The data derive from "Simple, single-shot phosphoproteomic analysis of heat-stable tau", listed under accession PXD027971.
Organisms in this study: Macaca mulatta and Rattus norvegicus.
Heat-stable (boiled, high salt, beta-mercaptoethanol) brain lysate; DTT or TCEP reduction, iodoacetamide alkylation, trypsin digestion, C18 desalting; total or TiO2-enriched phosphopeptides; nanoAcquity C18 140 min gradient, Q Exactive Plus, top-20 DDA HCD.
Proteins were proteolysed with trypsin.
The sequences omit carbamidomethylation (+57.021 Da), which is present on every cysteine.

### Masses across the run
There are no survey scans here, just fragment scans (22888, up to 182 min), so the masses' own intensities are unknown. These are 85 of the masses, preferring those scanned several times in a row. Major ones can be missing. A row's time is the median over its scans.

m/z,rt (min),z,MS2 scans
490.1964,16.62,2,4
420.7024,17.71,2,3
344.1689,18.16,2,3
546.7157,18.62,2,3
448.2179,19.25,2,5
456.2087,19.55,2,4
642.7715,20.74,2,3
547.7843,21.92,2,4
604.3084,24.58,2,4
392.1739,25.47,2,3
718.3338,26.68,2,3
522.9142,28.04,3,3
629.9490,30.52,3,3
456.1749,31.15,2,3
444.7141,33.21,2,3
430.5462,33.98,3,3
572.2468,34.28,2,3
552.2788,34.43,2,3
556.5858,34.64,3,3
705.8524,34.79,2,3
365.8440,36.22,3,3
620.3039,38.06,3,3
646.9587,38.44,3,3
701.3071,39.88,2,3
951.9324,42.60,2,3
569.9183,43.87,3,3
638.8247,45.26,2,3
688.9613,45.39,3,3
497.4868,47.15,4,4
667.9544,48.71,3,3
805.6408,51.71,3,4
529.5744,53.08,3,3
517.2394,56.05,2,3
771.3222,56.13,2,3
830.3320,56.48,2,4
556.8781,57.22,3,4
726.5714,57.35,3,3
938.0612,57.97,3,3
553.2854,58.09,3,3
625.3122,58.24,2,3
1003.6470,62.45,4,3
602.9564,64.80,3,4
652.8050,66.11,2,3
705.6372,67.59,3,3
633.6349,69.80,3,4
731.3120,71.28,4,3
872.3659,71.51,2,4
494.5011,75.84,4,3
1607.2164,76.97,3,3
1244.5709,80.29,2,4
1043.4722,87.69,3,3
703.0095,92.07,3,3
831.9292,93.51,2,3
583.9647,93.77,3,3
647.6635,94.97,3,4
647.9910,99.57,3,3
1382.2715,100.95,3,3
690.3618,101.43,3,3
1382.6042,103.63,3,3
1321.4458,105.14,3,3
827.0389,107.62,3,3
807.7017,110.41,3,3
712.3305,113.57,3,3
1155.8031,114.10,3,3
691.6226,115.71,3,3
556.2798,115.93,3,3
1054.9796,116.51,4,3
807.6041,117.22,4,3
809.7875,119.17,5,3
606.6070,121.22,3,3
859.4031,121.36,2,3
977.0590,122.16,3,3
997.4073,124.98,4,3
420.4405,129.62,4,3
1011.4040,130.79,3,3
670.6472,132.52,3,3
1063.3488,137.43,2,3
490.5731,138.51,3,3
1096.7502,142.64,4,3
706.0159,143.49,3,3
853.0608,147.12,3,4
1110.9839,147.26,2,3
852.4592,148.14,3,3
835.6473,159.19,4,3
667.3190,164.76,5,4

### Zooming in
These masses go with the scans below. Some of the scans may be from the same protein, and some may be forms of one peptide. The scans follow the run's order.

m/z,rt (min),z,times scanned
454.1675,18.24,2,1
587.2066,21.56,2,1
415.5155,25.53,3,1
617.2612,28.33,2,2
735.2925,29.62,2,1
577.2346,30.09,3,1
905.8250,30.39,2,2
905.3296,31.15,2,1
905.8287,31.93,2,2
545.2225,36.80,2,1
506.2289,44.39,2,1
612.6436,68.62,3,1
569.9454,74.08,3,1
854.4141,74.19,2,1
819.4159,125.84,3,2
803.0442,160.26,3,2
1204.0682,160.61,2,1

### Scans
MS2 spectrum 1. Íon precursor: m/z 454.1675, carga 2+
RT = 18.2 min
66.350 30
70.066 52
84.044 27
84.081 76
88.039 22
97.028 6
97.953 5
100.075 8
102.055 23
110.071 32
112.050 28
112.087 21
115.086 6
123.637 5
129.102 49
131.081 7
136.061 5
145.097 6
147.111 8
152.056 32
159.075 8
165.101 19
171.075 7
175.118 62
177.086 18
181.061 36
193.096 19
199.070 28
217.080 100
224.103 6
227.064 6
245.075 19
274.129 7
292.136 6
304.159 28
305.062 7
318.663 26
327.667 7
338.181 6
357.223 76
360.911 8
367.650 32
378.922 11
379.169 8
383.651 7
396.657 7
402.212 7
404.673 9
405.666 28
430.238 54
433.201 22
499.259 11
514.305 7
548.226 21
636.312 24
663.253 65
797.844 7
Fragment annotation:
  175.118 y1 +R
  304.159 y2 +E
  433.201 y3 +E
  548.226 y4 +D
  663.253 y5 +D
  245.075 b2 +DE
  227.064 b2-H2O
  88.039 a1
  217.080 a2
  84.044 immonium E-H2O
  102.055 immonium E
  112.087 immonium R-NH3
Best hit: DEDDEER
Match confidence: firm

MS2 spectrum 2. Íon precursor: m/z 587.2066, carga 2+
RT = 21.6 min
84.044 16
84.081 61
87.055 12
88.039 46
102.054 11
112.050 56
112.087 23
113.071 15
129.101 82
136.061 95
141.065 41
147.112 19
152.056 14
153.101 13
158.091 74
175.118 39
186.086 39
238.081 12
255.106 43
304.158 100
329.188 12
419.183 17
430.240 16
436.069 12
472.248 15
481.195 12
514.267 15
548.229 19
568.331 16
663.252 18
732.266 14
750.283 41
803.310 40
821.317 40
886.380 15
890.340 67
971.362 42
Fragment annotation:
  175.118 y1 +R
  304.158 y2 +E
  419.183 y3 +D
  548.229 y4 +E
  663.252 y5 +D
  750.283 y6 +S
  821.317 y7 +A
  186.086 b2 +NA
  732.266 y6-H2O
  803.310 y7-H2O
  890.340 y8-H3PO4
  481.195 y9-H3PO4++
  255.106 b3-H3PO4
  87.055 a1
  158.091 a2
  84.044 immonium E-H2O
  88.039 immonium D
  102.054 immonium E
  112.087 immonium R-NH3
Best hit: NAS[Phospho]ASDEDER
Match confidence: good

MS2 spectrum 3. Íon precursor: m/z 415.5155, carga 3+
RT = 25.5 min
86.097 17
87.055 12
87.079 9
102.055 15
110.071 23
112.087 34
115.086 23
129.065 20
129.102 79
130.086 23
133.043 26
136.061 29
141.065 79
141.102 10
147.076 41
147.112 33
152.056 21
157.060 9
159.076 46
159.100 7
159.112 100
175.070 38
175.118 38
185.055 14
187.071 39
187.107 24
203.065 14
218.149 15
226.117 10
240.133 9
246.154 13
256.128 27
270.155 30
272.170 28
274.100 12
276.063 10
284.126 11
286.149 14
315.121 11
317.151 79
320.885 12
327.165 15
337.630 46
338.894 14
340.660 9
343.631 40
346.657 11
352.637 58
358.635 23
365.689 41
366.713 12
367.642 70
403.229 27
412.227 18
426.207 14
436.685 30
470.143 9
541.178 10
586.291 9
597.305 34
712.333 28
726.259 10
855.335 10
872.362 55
Fragment annotation:
  147.112 y1 +K
  403.229 y4 +AGQ
  597.305 y6 +GH
  712.333 y7 +D
  872.362 y8 +C
  436.685 y8++
  187.071 b2 +AD
  274.100 b3 +S
  129.102 y1-H2O
  130.086 y1-NH3
  855.335 y8-NH3
  159.076 a2
  470.143 int. CDGH
  110.071 immonium H
  133.043 immonium C(cam)
Best hit: ADSVCDGHAGQK
Match confidence: firm

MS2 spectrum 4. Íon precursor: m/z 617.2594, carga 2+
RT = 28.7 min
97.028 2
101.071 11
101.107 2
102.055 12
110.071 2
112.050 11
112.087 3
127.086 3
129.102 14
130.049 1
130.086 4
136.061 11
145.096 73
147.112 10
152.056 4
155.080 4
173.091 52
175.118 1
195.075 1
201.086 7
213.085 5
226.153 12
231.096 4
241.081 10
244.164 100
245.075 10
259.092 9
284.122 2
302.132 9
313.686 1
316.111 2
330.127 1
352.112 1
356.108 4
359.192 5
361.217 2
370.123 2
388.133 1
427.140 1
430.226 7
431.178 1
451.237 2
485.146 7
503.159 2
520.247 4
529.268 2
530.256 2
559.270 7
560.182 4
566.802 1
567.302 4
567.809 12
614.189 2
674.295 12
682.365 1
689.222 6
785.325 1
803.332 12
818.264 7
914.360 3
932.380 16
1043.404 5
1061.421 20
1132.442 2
Fragment annotation:
  147.112 y1 +K
  244.164 y2 +P
  359.192 y3 +D
  430.226 y4 +A
  559.270 y5 +E
  674.295 y6 +D
  803.332 y7 +E
  932.380 y8 +E
  1061.421 y9 +E
  173.091 b2 +TA
  302.132 b3 +E
  431.178 b4 +E
  129.102 y1-H2O
  130.086 y1-NH3
  226.153 y2-H2O
  785.325 y7-H2O
  914.360 y8-H2O
  1043.404 y9-H2O
  155.080 b2-H2O
  284.122 b3-H2O
  145.096 a2
  201.086 int. AE
  213.085 int. DP
  231.096 int. EE-CO
  241.081 int. EE-H2O
  245.075 int. ED
  259.092 int. EE
  316.111 int. DEA
  330.127 int. AEE
  370.123 int. EEE-H2O
  388.133 int. EEE
  503.159 int. EEED
  101.107 immonium K
  102.055 immonium E
Best hit: TAEEEDEADPK
Match confidence: firm

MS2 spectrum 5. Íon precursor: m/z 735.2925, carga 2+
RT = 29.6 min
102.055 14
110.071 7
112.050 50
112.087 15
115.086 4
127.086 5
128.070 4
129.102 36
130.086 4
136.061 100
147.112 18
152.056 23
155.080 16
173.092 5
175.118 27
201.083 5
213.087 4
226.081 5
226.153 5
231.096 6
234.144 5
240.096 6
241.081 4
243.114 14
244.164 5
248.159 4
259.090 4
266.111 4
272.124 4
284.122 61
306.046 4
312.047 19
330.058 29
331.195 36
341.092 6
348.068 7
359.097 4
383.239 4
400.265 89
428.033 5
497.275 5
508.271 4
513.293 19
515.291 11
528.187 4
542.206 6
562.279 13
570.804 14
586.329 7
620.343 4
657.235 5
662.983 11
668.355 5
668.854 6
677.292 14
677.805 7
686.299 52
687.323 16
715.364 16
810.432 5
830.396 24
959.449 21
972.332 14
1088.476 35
Fragment annotation:
  175.118 y1 +R
  400.265 y3 +PK
  515.291 y4 +D
  586.329 y5 +A
  715.364 y6 +E
  830.396 y7 +D
  959.449 y8 +E
  1088.476 y9 +E
  383.239 y3-NH3
  497.275 y4-H2O
  155.080 b2-H3PO4
  284.122 b3-H3PO4
  542.206 b5-H3PO4
  657.235 b6-H3PO4
  972.332 b9-H3PO4
  686.299 precursor-H3PO4++
  102.055 immonium E
  112.087 immonium R-NH3
Best hit: T[Phospho]AEEEDEADPKR
Match confidence: firm

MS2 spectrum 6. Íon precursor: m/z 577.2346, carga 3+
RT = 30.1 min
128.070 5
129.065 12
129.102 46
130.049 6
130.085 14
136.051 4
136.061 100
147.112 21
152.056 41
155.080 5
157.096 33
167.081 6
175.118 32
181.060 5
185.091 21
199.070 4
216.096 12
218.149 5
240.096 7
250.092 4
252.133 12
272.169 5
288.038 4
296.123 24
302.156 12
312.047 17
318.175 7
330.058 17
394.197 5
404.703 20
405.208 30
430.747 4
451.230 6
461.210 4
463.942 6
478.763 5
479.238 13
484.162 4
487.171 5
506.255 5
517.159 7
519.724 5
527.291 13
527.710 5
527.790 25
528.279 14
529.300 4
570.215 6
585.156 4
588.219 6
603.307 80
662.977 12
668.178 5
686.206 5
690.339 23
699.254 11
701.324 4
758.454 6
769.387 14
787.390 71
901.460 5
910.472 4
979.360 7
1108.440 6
Fragment annotation:
  147.112 y1 +K
  318.175 y4 +GGG
  405.208 y5 +S
  506.255 y6 +T
  603.307 y7 +P
  302.156 y7++
  690.339 y8 +S
  787.390 y9 +P
  394.197 y9++
  216.096 b2 +SQ
  585.156 b5 +S[Phospho]SD
  686.206 b6 +T
  129.102 y1-H2O
  130.085 y1-NH3
  769.387 y9-H2O
  199.070 b2-NH3
  487.171 b5-H3PO4
  588.219 b6-H3PO4
Best hit: SQS[Phospho]SDTEQPSPTSGGGK
Match confidence: tentative
Not ruled out: SQSS[Phospho]DTEQPSPTSGGGK [tentative]; SQSSDT[Phospho]EQPSPTSGGGK [speculative]

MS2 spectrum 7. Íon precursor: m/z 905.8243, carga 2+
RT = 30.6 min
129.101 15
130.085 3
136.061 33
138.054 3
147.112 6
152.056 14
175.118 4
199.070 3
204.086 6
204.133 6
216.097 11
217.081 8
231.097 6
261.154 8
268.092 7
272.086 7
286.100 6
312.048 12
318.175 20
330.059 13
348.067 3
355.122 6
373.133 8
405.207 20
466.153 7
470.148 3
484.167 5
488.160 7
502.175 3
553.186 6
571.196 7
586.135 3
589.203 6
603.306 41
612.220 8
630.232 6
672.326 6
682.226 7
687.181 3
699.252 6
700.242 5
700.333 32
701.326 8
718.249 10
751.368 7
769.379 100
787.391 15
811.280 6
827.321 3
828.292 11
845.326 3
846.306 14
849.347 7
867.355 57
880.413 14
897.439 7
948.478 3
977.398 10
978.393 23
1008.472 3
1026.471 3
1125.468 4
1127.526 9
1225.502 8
Fragment annotation:
  147.112 y1 +K
  204.133 y2 +G
  261.154 y3 +G
  318.175 y4 +G
  405.207 y5 +S
  603.306 y7 +PT
  867.355 y9 +PS[Phospho]
  1225.502 y12 +TEQ
  216.097 b2 +SQ
  129.101 y1-H2O
  130.085 y1-NH3
  672.326 y8-H3PO4
  769.379 y9-H3PO4
  849.347 y9-H2O
  897.439 y10-H3PO4
  977.398 y10-H2O
  978.393 y10-NH3
  1026.471 y11-H3PO4
  1127.526 y12-H3PO4
  199.070 b2-NH3
  845.326 b8-H3PO4
  217.081 int. DT
  231.097 int. TE
Best hit: SQS[Phospho]SDTEQPS[Phospho]PTSGGGK isolated at M+1
Match confidence: fair
Not ruled out: SQSS[Phospho]DTEQPS[Phospho]PTSGGGK isolated at M+1 [speculative]

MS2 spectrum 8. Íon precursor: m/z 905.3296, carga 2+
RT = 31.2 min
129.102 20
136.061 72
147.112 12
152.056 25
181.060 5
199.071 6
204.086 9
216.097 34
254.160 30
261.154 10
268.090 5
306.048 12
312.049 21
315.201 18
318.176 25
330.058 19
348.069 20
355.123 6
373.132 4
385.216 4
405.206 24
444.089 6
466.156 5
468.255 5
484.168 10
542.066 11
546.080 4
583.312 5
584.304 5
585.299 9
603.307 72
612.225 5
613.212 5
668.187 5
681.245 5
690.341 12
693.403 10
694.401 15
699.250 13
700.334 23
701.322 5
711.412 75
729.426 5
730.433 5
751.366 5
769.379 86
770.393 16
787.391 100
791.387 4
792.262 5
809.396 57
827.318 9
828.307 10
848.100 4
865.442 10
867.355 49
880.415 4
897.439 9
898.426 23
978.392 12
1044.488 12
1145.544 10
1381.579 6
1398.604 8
Fragment annotation:
  147.112 y1 +K
  261.154 y3 +GG
  318.176 y4 +G
  405.206 y5 +S
  603.307 y7 +PT
  690.341 y8 +S
  787.391 y9 +P
  1044.488 y11 +EQ
  1145.544 y12 +T
  216.097 b2 +SQ
  129.102 y1-H2O
  585.299 y7-H2O
  769.379 y9-H2O
  897.439 y10-H2O
  898.426 y10-NH3
  199.071 b2-NH3
  668.187 b6-H3PO4
Best hit: SQS[Phospho]S[Phospho]DTEQPSPTSGGGK
Match confidence: good

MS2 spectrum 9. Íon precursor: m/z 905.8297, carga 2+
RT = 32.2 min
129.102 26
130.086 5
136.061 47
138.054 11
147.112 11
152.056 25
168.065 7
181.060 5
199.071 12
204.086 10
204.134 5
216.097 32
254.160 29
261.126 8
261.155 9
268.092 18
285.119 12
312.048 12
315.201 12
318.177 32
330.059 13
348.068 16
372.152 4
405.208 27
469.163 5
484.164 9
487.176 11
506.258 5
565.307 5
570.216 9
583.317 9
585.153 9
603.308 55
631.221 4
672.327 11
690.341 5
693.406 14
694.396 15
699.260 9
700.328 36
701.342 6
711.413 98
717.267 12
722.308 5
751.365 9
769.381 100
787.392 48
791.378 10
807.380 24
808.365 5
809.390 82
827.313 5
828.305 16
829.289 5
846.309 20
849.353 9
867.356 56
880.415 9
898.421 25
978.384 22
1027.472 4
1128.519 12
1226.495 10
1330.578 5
Fragment annotation:
  147.112 y1 +K
  204.134 y2 +G
  261.155 y3 +G
  318.177 y4 +G
  405.208 y5 +S
  506.258 y6 +T
  603.308 y7 +P
  867.356 y9 +PS[Phospho]
  216.097 b2 +SQ
  585.153 b5 +S[Phospho]SD
  129.102 y1-H2O
  130.086 y1-NH3
  672.327 y8-H3PO4
  769.381 y9-H3PO4
  849.353 y9-H2O
  978.384 y10-NH3
  199.071 b2-NH3
  285.119 b3-H3PO4
  372.152 b4-H3PO4
  487.176 b5-H3PO4
  717.267 b7-H3PO4
Best hit: SQS[Phospho]SDTEQPS[Phospho]PTSGGGK isolated at M+1
Match confidence: fair
Not ruled out: SQSS[Phospho]DTEQPS[Phospho]PTSGGGK isolated at M+1 [speculative]; SQS[Phospho]SDT[Phospho]EQ[Deamidated]PSPTSGGGK [speculative]

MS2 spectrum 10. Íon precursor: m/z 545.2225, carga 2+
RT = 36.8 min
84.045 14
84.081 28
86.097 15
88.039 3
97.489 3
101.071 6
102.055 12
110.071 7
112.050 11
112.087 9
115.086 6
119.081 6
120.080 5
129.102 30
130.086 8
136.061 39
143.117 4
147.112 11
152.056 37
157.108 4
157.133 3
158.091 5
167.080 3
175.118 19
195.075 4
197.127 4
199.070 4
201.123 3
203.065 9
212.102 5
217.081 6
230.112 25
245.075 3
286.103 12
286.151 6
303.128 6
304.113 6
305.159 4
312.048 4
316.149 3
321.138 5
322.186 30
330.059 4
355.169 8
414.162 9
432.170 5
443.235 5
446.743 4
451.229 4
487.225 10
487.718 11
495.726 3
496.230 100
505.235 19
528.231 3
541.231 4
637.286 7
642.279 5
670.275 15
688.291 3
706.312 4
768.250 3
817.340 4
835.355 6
Fragment annotation:
  175.118 y1 +R
  322.186 y2 +F
  451.229 y3 +E
  637.286 y5 +GE
  286.151 b2 +RE
  768.250 b6
  157.108 y1-H2O
  158.091 y1-NH3
  305.159 y2-NH3
  706.312 y6-H3PO4
  835.355 y7-H3PO4
  355.169 b3-H3PO4
  541.231 b5-H3PO4
  670.275 b6-H3PO4
  817.340 b7-H3PO4
  496.230 precursor-H3PO4++
  84.045 immonium E-H2O
  102.055 immonium E
  112.087 immonium R-NH3
  120.080 immonium F
Best hit: RES[Phospho]GEEFR
Match confidence: firm

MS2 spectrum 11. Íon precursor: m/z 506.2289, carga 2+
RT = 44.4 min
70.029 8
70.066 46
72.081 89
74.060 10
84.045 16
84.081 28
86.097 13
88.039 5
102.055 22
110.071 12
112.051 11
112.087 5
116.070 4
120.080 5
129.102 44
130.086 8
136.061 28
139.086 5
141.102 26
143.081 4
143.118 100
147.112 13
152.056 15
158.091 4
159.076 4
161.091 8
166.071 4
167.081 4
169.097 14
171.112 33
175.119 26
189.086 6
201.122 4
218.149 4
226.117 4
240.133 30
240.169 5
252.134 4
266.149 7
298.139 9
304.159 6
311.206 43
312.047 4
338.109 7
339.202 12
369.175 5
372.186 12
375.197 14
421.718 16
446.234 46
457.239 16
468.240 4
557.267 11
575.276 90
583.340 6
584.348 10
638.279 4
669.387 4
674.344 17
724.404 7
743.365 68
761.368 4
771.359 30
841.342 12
Fragment annotation:
  175.119 y1 +R
  304.159 y2 +E
  375.197 y3 +A
  446.234 y4 +A
  575.276 y5 +E
  674.344 y6 +V
  841.342 y7 +S[Phospho]
  171.112 b2 +AV
  338.109 b3 +S[Phospho]
  158.091 y1-NH3
  557.267 y5-H2O
  743.365 y7-H3PO4
  372.186 y7-H3PO4++
  421.718 y8-H3PO4++
  240.133 b3-H3PO4
  339.202 b4-H3PO4
  468.240 b5-H3PO4
  143.118 a2
  457.239 precursor-H3PO4++
  143.081 int. AA
  72.081 immonium V
  84.045 immonium E-H2O
  102.055 immonium E
  112.087 immonium R-NH3
Best hit: AVS[Phospho]VEAAER
Match confidence: firm

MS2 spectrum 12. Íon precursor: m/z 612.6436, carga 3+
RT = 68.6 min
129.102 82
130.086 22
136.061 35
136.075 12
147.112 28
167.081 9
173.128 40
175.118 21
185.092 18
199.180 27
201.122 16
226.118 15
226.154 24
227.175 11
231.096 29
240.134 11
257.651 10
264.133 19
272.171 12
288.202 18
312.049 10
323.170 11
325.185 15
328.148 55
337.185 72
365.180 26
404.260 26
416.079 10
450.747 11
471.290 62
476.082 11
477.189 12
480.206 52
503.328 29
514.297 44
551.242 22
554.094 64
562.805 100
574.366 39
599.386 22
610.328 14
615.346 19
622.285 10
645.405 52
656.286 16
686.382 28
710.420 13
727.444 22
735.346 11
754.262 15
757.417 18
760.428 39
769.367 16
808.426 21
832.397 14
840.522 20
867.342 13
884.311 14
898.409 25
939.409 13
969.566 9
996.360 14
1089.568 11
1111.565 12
Fragment annotation:
  147.112 y1 +K
  471.290 y4 +PQV
  599.386 y5 +K
  727.444 y6 +Q
  840.522 y7 +I
  969.566 y8 +E
  754.262 b6
  867.342 b7 +L
  129.102 y1-H2O
  130.086 y1-NH3
  710.420 y6-NH3
  656.286 b6-H3PO4
  769.367 b7-H3PO4
  898.409 b8-H3PO4
Best hit: KAES[Phospho]EELEIQKPQVK
Match confidence: firm

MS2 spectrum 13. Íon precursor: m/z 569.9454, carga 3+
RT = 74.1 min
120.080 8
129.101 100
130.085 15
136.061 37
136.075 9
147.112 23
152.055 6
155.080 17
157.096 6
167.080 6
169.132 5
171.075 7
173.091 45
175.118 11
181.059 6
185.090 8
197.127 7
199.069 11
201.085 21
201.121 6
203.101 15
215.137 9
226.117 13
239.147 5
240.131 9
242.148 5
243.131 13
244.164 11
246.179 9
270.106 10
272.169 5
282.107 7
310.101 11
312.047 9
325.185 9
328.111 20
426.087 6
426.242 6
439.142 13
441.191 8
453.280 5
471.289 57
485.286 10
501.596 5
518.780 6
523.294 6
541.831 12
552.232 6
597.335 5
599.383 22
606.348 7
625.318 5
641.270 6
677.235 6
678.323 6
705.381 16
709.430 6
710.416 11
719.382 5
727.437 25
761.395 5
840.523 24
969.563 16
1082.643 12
Against scan 12, this peptide measures about 128.09 Da lighter. The peaks in common include scan 12's y1, y4, y5, y6, y7 and y8.
Fragment annotation:
  147.112 y1 +K
  246.179 y2 +V
  471.289 y4 +PQ
  599.383 y5 +K
  727.437 y6 +Q
  840.523 y7 +I
  969.563 y8 +E
  485.286 y8++
  1082.643 y9 +L
  541.831 y9++
  606.348 y10++ +E
  201.085 b2 +AE
  129.101 y1-H2O
  130.085 y1-NH3
  453.280 y4-H2O
  710.416 y6-NH3
  705.381 y12-H3PO4++
  270.106 b3-H3PO4
  641.270 b6-H3PO4
  173.091 a2
  215.137 int. EL-CO
  226.117 int. PQ
  242.148 int. IQ
  243.131 int. EL
  325.185 int. PQV
  426.087 int. ES[Phospho]E
Best hit: AES[Phospho]EELEIQKPQVK
Match confidence: firm

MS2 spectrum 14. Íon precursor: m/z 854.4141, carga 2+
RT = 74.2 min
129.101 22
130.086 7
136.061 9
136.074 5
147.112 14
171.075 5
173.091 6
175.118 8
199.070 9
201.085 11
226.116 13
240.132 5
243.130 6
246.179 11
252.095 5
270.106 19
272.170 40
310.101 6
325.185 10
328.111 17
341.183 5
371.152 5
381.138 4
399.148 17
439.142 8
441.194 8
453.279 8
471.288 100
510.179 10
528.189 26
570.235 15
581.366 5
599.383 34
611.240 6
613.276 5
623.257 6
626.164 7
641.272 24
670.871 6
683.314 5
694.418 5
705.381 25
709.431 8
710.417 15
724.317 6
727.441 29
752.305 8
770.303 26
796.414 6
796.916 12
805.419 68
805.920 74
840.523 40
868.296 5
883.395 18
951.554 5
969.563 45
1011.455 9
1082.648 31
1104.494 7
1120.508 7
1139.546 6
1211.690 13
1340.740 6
Same neutral mass as scan 13, at another charge and at about the same time. The peaks in common include that scan's y1, y2, y4, y5, y6, y7, y8 and y9.
Fragment annotation:
  147.112 y1 +K
  246.179 y2 +V
  471.288 y4 +PQ
  599.383 y5 +K
  727.441 y6 +Q
  840.523 y7 +I
  969.563 y8 +E
  1082.648 y9 +L
  1211.690 y10 +E
  1340.740 y11 +E
  670.871 y11++
  201.085 b2 +AE
  626.164 b5 +S[Phospho]EE
  868.296 b7 +LE
  129.101 y1-H2O
  130.086 y1-NH3
  453.279 y4-H2O
  710.417 y6-NH3
  951.554 y8-H2O
  705.381 y12-H3PO4++
  270.106 b3-H3PO4
  399.148 b4-H3PO4
  528.189 b5-H3PO4
  641.272 b6-H3PO4
  883.395 b8-H3PO4
  1011.455 b9-H3PO4
  1139.546 b10-H3PO4
  173.091 a2
  805.419 precursor-H3PO4++
  226.116 int. PQ
  243.130 int. EL
  325.185 int. PQV
  805.920 precursor-H3PO4++ isotope
Best hit: AES[Phospho]EELEIQKPQVK
Match confidence: firm

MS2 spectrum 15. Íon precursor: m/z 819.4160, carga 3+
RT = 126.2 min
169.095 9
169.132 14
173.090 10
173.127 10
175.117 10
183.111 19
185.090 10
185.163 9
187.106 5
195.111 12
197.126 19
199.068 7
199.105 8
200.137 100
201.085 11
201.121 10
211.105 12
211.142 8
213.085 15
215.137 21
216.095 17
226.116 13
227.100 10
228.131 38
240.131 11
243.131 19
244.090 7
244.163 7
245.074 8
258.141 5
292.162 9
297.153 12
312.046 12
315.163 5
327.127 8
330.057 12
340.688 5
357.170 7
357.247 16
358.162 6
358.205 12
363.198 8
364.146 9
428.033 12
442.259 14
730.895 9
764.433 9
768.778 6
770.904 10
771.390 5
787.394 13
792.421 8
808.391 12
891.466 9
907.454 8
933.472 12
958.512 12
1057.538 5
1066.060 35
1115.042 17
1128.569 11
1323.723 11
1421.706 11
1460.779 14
Fragment annotation:
  357.247 y3 +PLK
  1421.706 y12
  1115.042 y19++
  228.131 b2 +NL
  315.163 b3 +S
  1323.723 y12-H3PO4
  1460.779 y13-H3PO4
  730.895 y13-H3PO4++
  958.512 y17-H3PO4++
  1066.060 y19-H3PO4++
  211.105 b2-NH3
  297.153 b3-H2O
  200.137 a2
  442.259 int. LSQI
Best hit: NLSQIENVHGYVLQSHIS[Phospho]PLK
Match confidence: fair
Not ruled out: NLSQIENVHGYVLQS[Phospho]HISPLK [speculative]

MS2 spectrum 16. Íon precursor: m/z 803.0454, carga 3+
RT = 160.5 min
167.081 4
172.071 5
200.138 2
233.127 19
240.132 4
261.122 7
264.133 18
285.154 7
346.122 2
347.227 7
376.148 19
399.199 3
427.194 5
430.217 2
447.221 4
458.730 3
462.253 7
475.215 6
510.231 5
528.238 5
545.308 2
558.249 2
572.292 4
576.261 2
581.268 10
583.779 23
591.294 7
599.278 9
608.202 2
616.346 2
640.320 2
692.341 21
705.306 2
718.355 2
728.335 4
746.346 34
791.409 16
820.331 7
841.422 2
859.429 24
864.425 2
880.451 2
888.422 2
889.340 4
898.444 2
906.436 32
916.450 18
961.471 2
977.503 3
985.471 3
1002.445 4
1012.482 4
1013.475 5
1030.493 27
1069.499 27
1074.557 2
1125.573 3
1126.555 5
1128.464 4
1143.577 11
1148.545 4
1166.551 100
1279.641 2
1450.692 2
Fragment annotation:
  347.227 y3 +SIK
  462.253 y4 +D
  591.294 y5 +E
  692.341 y6 +T
  791.409 y7 +V
  906.436 y8 +D
  1069.499 y9 +Y
  1166.551 y10 +P
  583.779 y10++
  1279.641 y11 +L
  640.320 y11++
  1450.692 y13 +GN
  1128.464 b10
  888.422 y8-H2O
  1148.545 y10-H2O
  167.081 b2-H3PO4
  264.133 b3-H3PO4
  427.194 b4-H3PO4
  528.238 b5-H3PO4
  608.202 b5-H2O
  599.278 b6-H3PO4
  746.346 b7-H3PO4
  859.429 b8-H3PO4
  916.450 b9-H3PO4
  1030.493 b10-H3PO4
  1143.577 b11-H3PO4
  172.071 int. GN
  233.127 int. PY-CO
  261.122 int. PY
  285.154 int. LGN
  346.122 int. TED
  376.148 int. PYD
  475.215 int. PYDV
  576.261 int. PYDVT
  705.306 int. PYDVTE
Best hit: S[Phospho]PPYTAFLGNLPYDVTEDSIK
Match confidence: firm

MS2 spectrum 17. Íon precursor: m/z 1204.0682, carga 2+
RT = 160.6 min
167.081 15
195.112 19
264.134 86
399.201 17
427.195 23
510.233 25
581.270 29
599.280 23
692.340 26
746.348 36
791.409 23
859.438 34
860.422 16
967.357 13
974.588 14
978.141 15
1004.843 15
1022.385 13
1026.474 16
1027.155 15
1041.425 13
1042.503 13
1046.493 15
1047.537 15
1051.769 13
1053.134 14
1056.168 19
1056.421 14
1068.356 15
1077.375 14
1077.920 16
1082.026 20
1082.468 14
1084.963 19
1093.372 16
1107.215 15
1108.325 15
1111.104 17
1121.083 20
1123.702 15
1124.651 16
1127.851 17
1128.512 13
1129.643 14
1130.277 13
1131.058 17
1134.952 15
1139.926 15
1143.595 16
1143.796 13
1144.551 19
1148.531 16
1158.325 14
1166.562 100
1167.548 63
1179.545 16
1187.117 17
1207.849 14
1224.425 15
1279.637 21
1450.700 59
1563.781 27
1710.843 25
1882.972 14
Same neutral mass as scan 16, in a different charge state and at about the same time. The peaks in common include that scan's y6, y7, y10, y11 and y13.
Fragment annotation:
  692.340 y6
  791.409 y7 +V
  1166.562 y10 +PYD
  1279.637 y11 +L
  1450.700 y13 +GN
  1563.781 y14 +L
  1710.843 y15 +F
  1148.531 y10-H2O
  167.081 b2-H3PO4
  264.134 b3-H3PO4
  427.195 b4-H3PO4
  599.280 b6-H3PO4
  746.348 b7-H3PO4
  859.438 b8-H3PO4
  1143.595 b11-H3PO4
  195.112 int. PP
Best hit: S[Phospho]PPYTAFLGNLPYDVTEDSIK
Match confidence: good

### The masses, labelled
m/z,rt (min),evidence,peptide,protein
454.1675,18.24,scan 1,DEDDEER,Srcin1
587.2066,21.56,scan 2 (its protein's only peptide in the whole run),NAS[Phospho]ASDEDER,Lrrfip1 (rests on one peptide)
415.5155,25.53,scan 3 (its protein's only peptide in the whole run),ADSVCDGHAGQK,Bcas1 (or a close relative) (rests on one peptide)
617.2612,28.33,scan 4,TAEEEDEADPK,Ptms
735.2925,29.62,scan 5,T[Phospho]AEEEDEADPKR,Ptms
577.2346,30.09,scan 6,SQS[Phospho]SDTEQPSPTSGGGK (site uncertain),Eif4b
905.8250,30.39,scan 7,SQS[Phospho]SDTEQPS[Phospho]PTSGGGK isolated at M+1 (site uncertain),Eif4b
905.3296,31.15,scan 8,SQS[Phospho]S[Phospho]DTEQPSPTSGGGK,Eif4b
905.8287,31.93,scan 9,SQS[Phospho]SDTEQPS[Phospho]PTSGGGK isolated at M+1 (modification uncertain),Eif4b
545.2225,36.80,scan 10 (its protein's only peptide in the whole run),RES[Phospho]GEEFR,LRPAP1 (rests on one peptide)
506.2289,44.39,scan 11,AVS[Phospho]VEAAER,Srcin1
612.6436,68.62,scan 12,KAES[Phospho]EELEIQKPQVK,Srcin1
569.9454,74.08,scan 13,AES[Phospho]EELEIQKPQVK,Srcin1
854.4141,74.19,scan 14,AES[Phospho]EELEIQKPQVK,Srcin1
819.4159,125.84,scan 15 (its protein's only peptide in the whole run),NLSQIENVHGYVLQSHIS[Phospho]PLK (site uncertain),DLG2 (rests on one peptide)
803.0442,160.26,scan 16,S[Phospho]PPYTAFLGNLPYDVTEDSIK,Eif4b
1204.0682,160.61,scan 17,S[Phospho]PPYTAFLGNLPYDVTEDSIK,Eif4b

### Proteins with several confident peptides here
- Scans 1, 11, 12, 13 and 14: 4 peptides of SRC kinase signaling inhibitor 1 (Srcin1, Q9QXY2, Rattus norvegicus). These scans cover residues 939-947, 1074-1088 and 1112-1118 of its 1197 residues.
- Scans 4 and 5: 2 peptides of Parathymosin (Ptms, P04550, Rattus norvegicus). These scans cover residues 82-93 of its 102 residues.
- Scans 6, 7, 8, 9, 16 and 17: 2 peptides of Eukaryotic translation initiation factor 4B (Eif4b, Q5RKG9, Rattus norvegicus). These scans cover residues 93-113 and 495-511 of its 611 residues.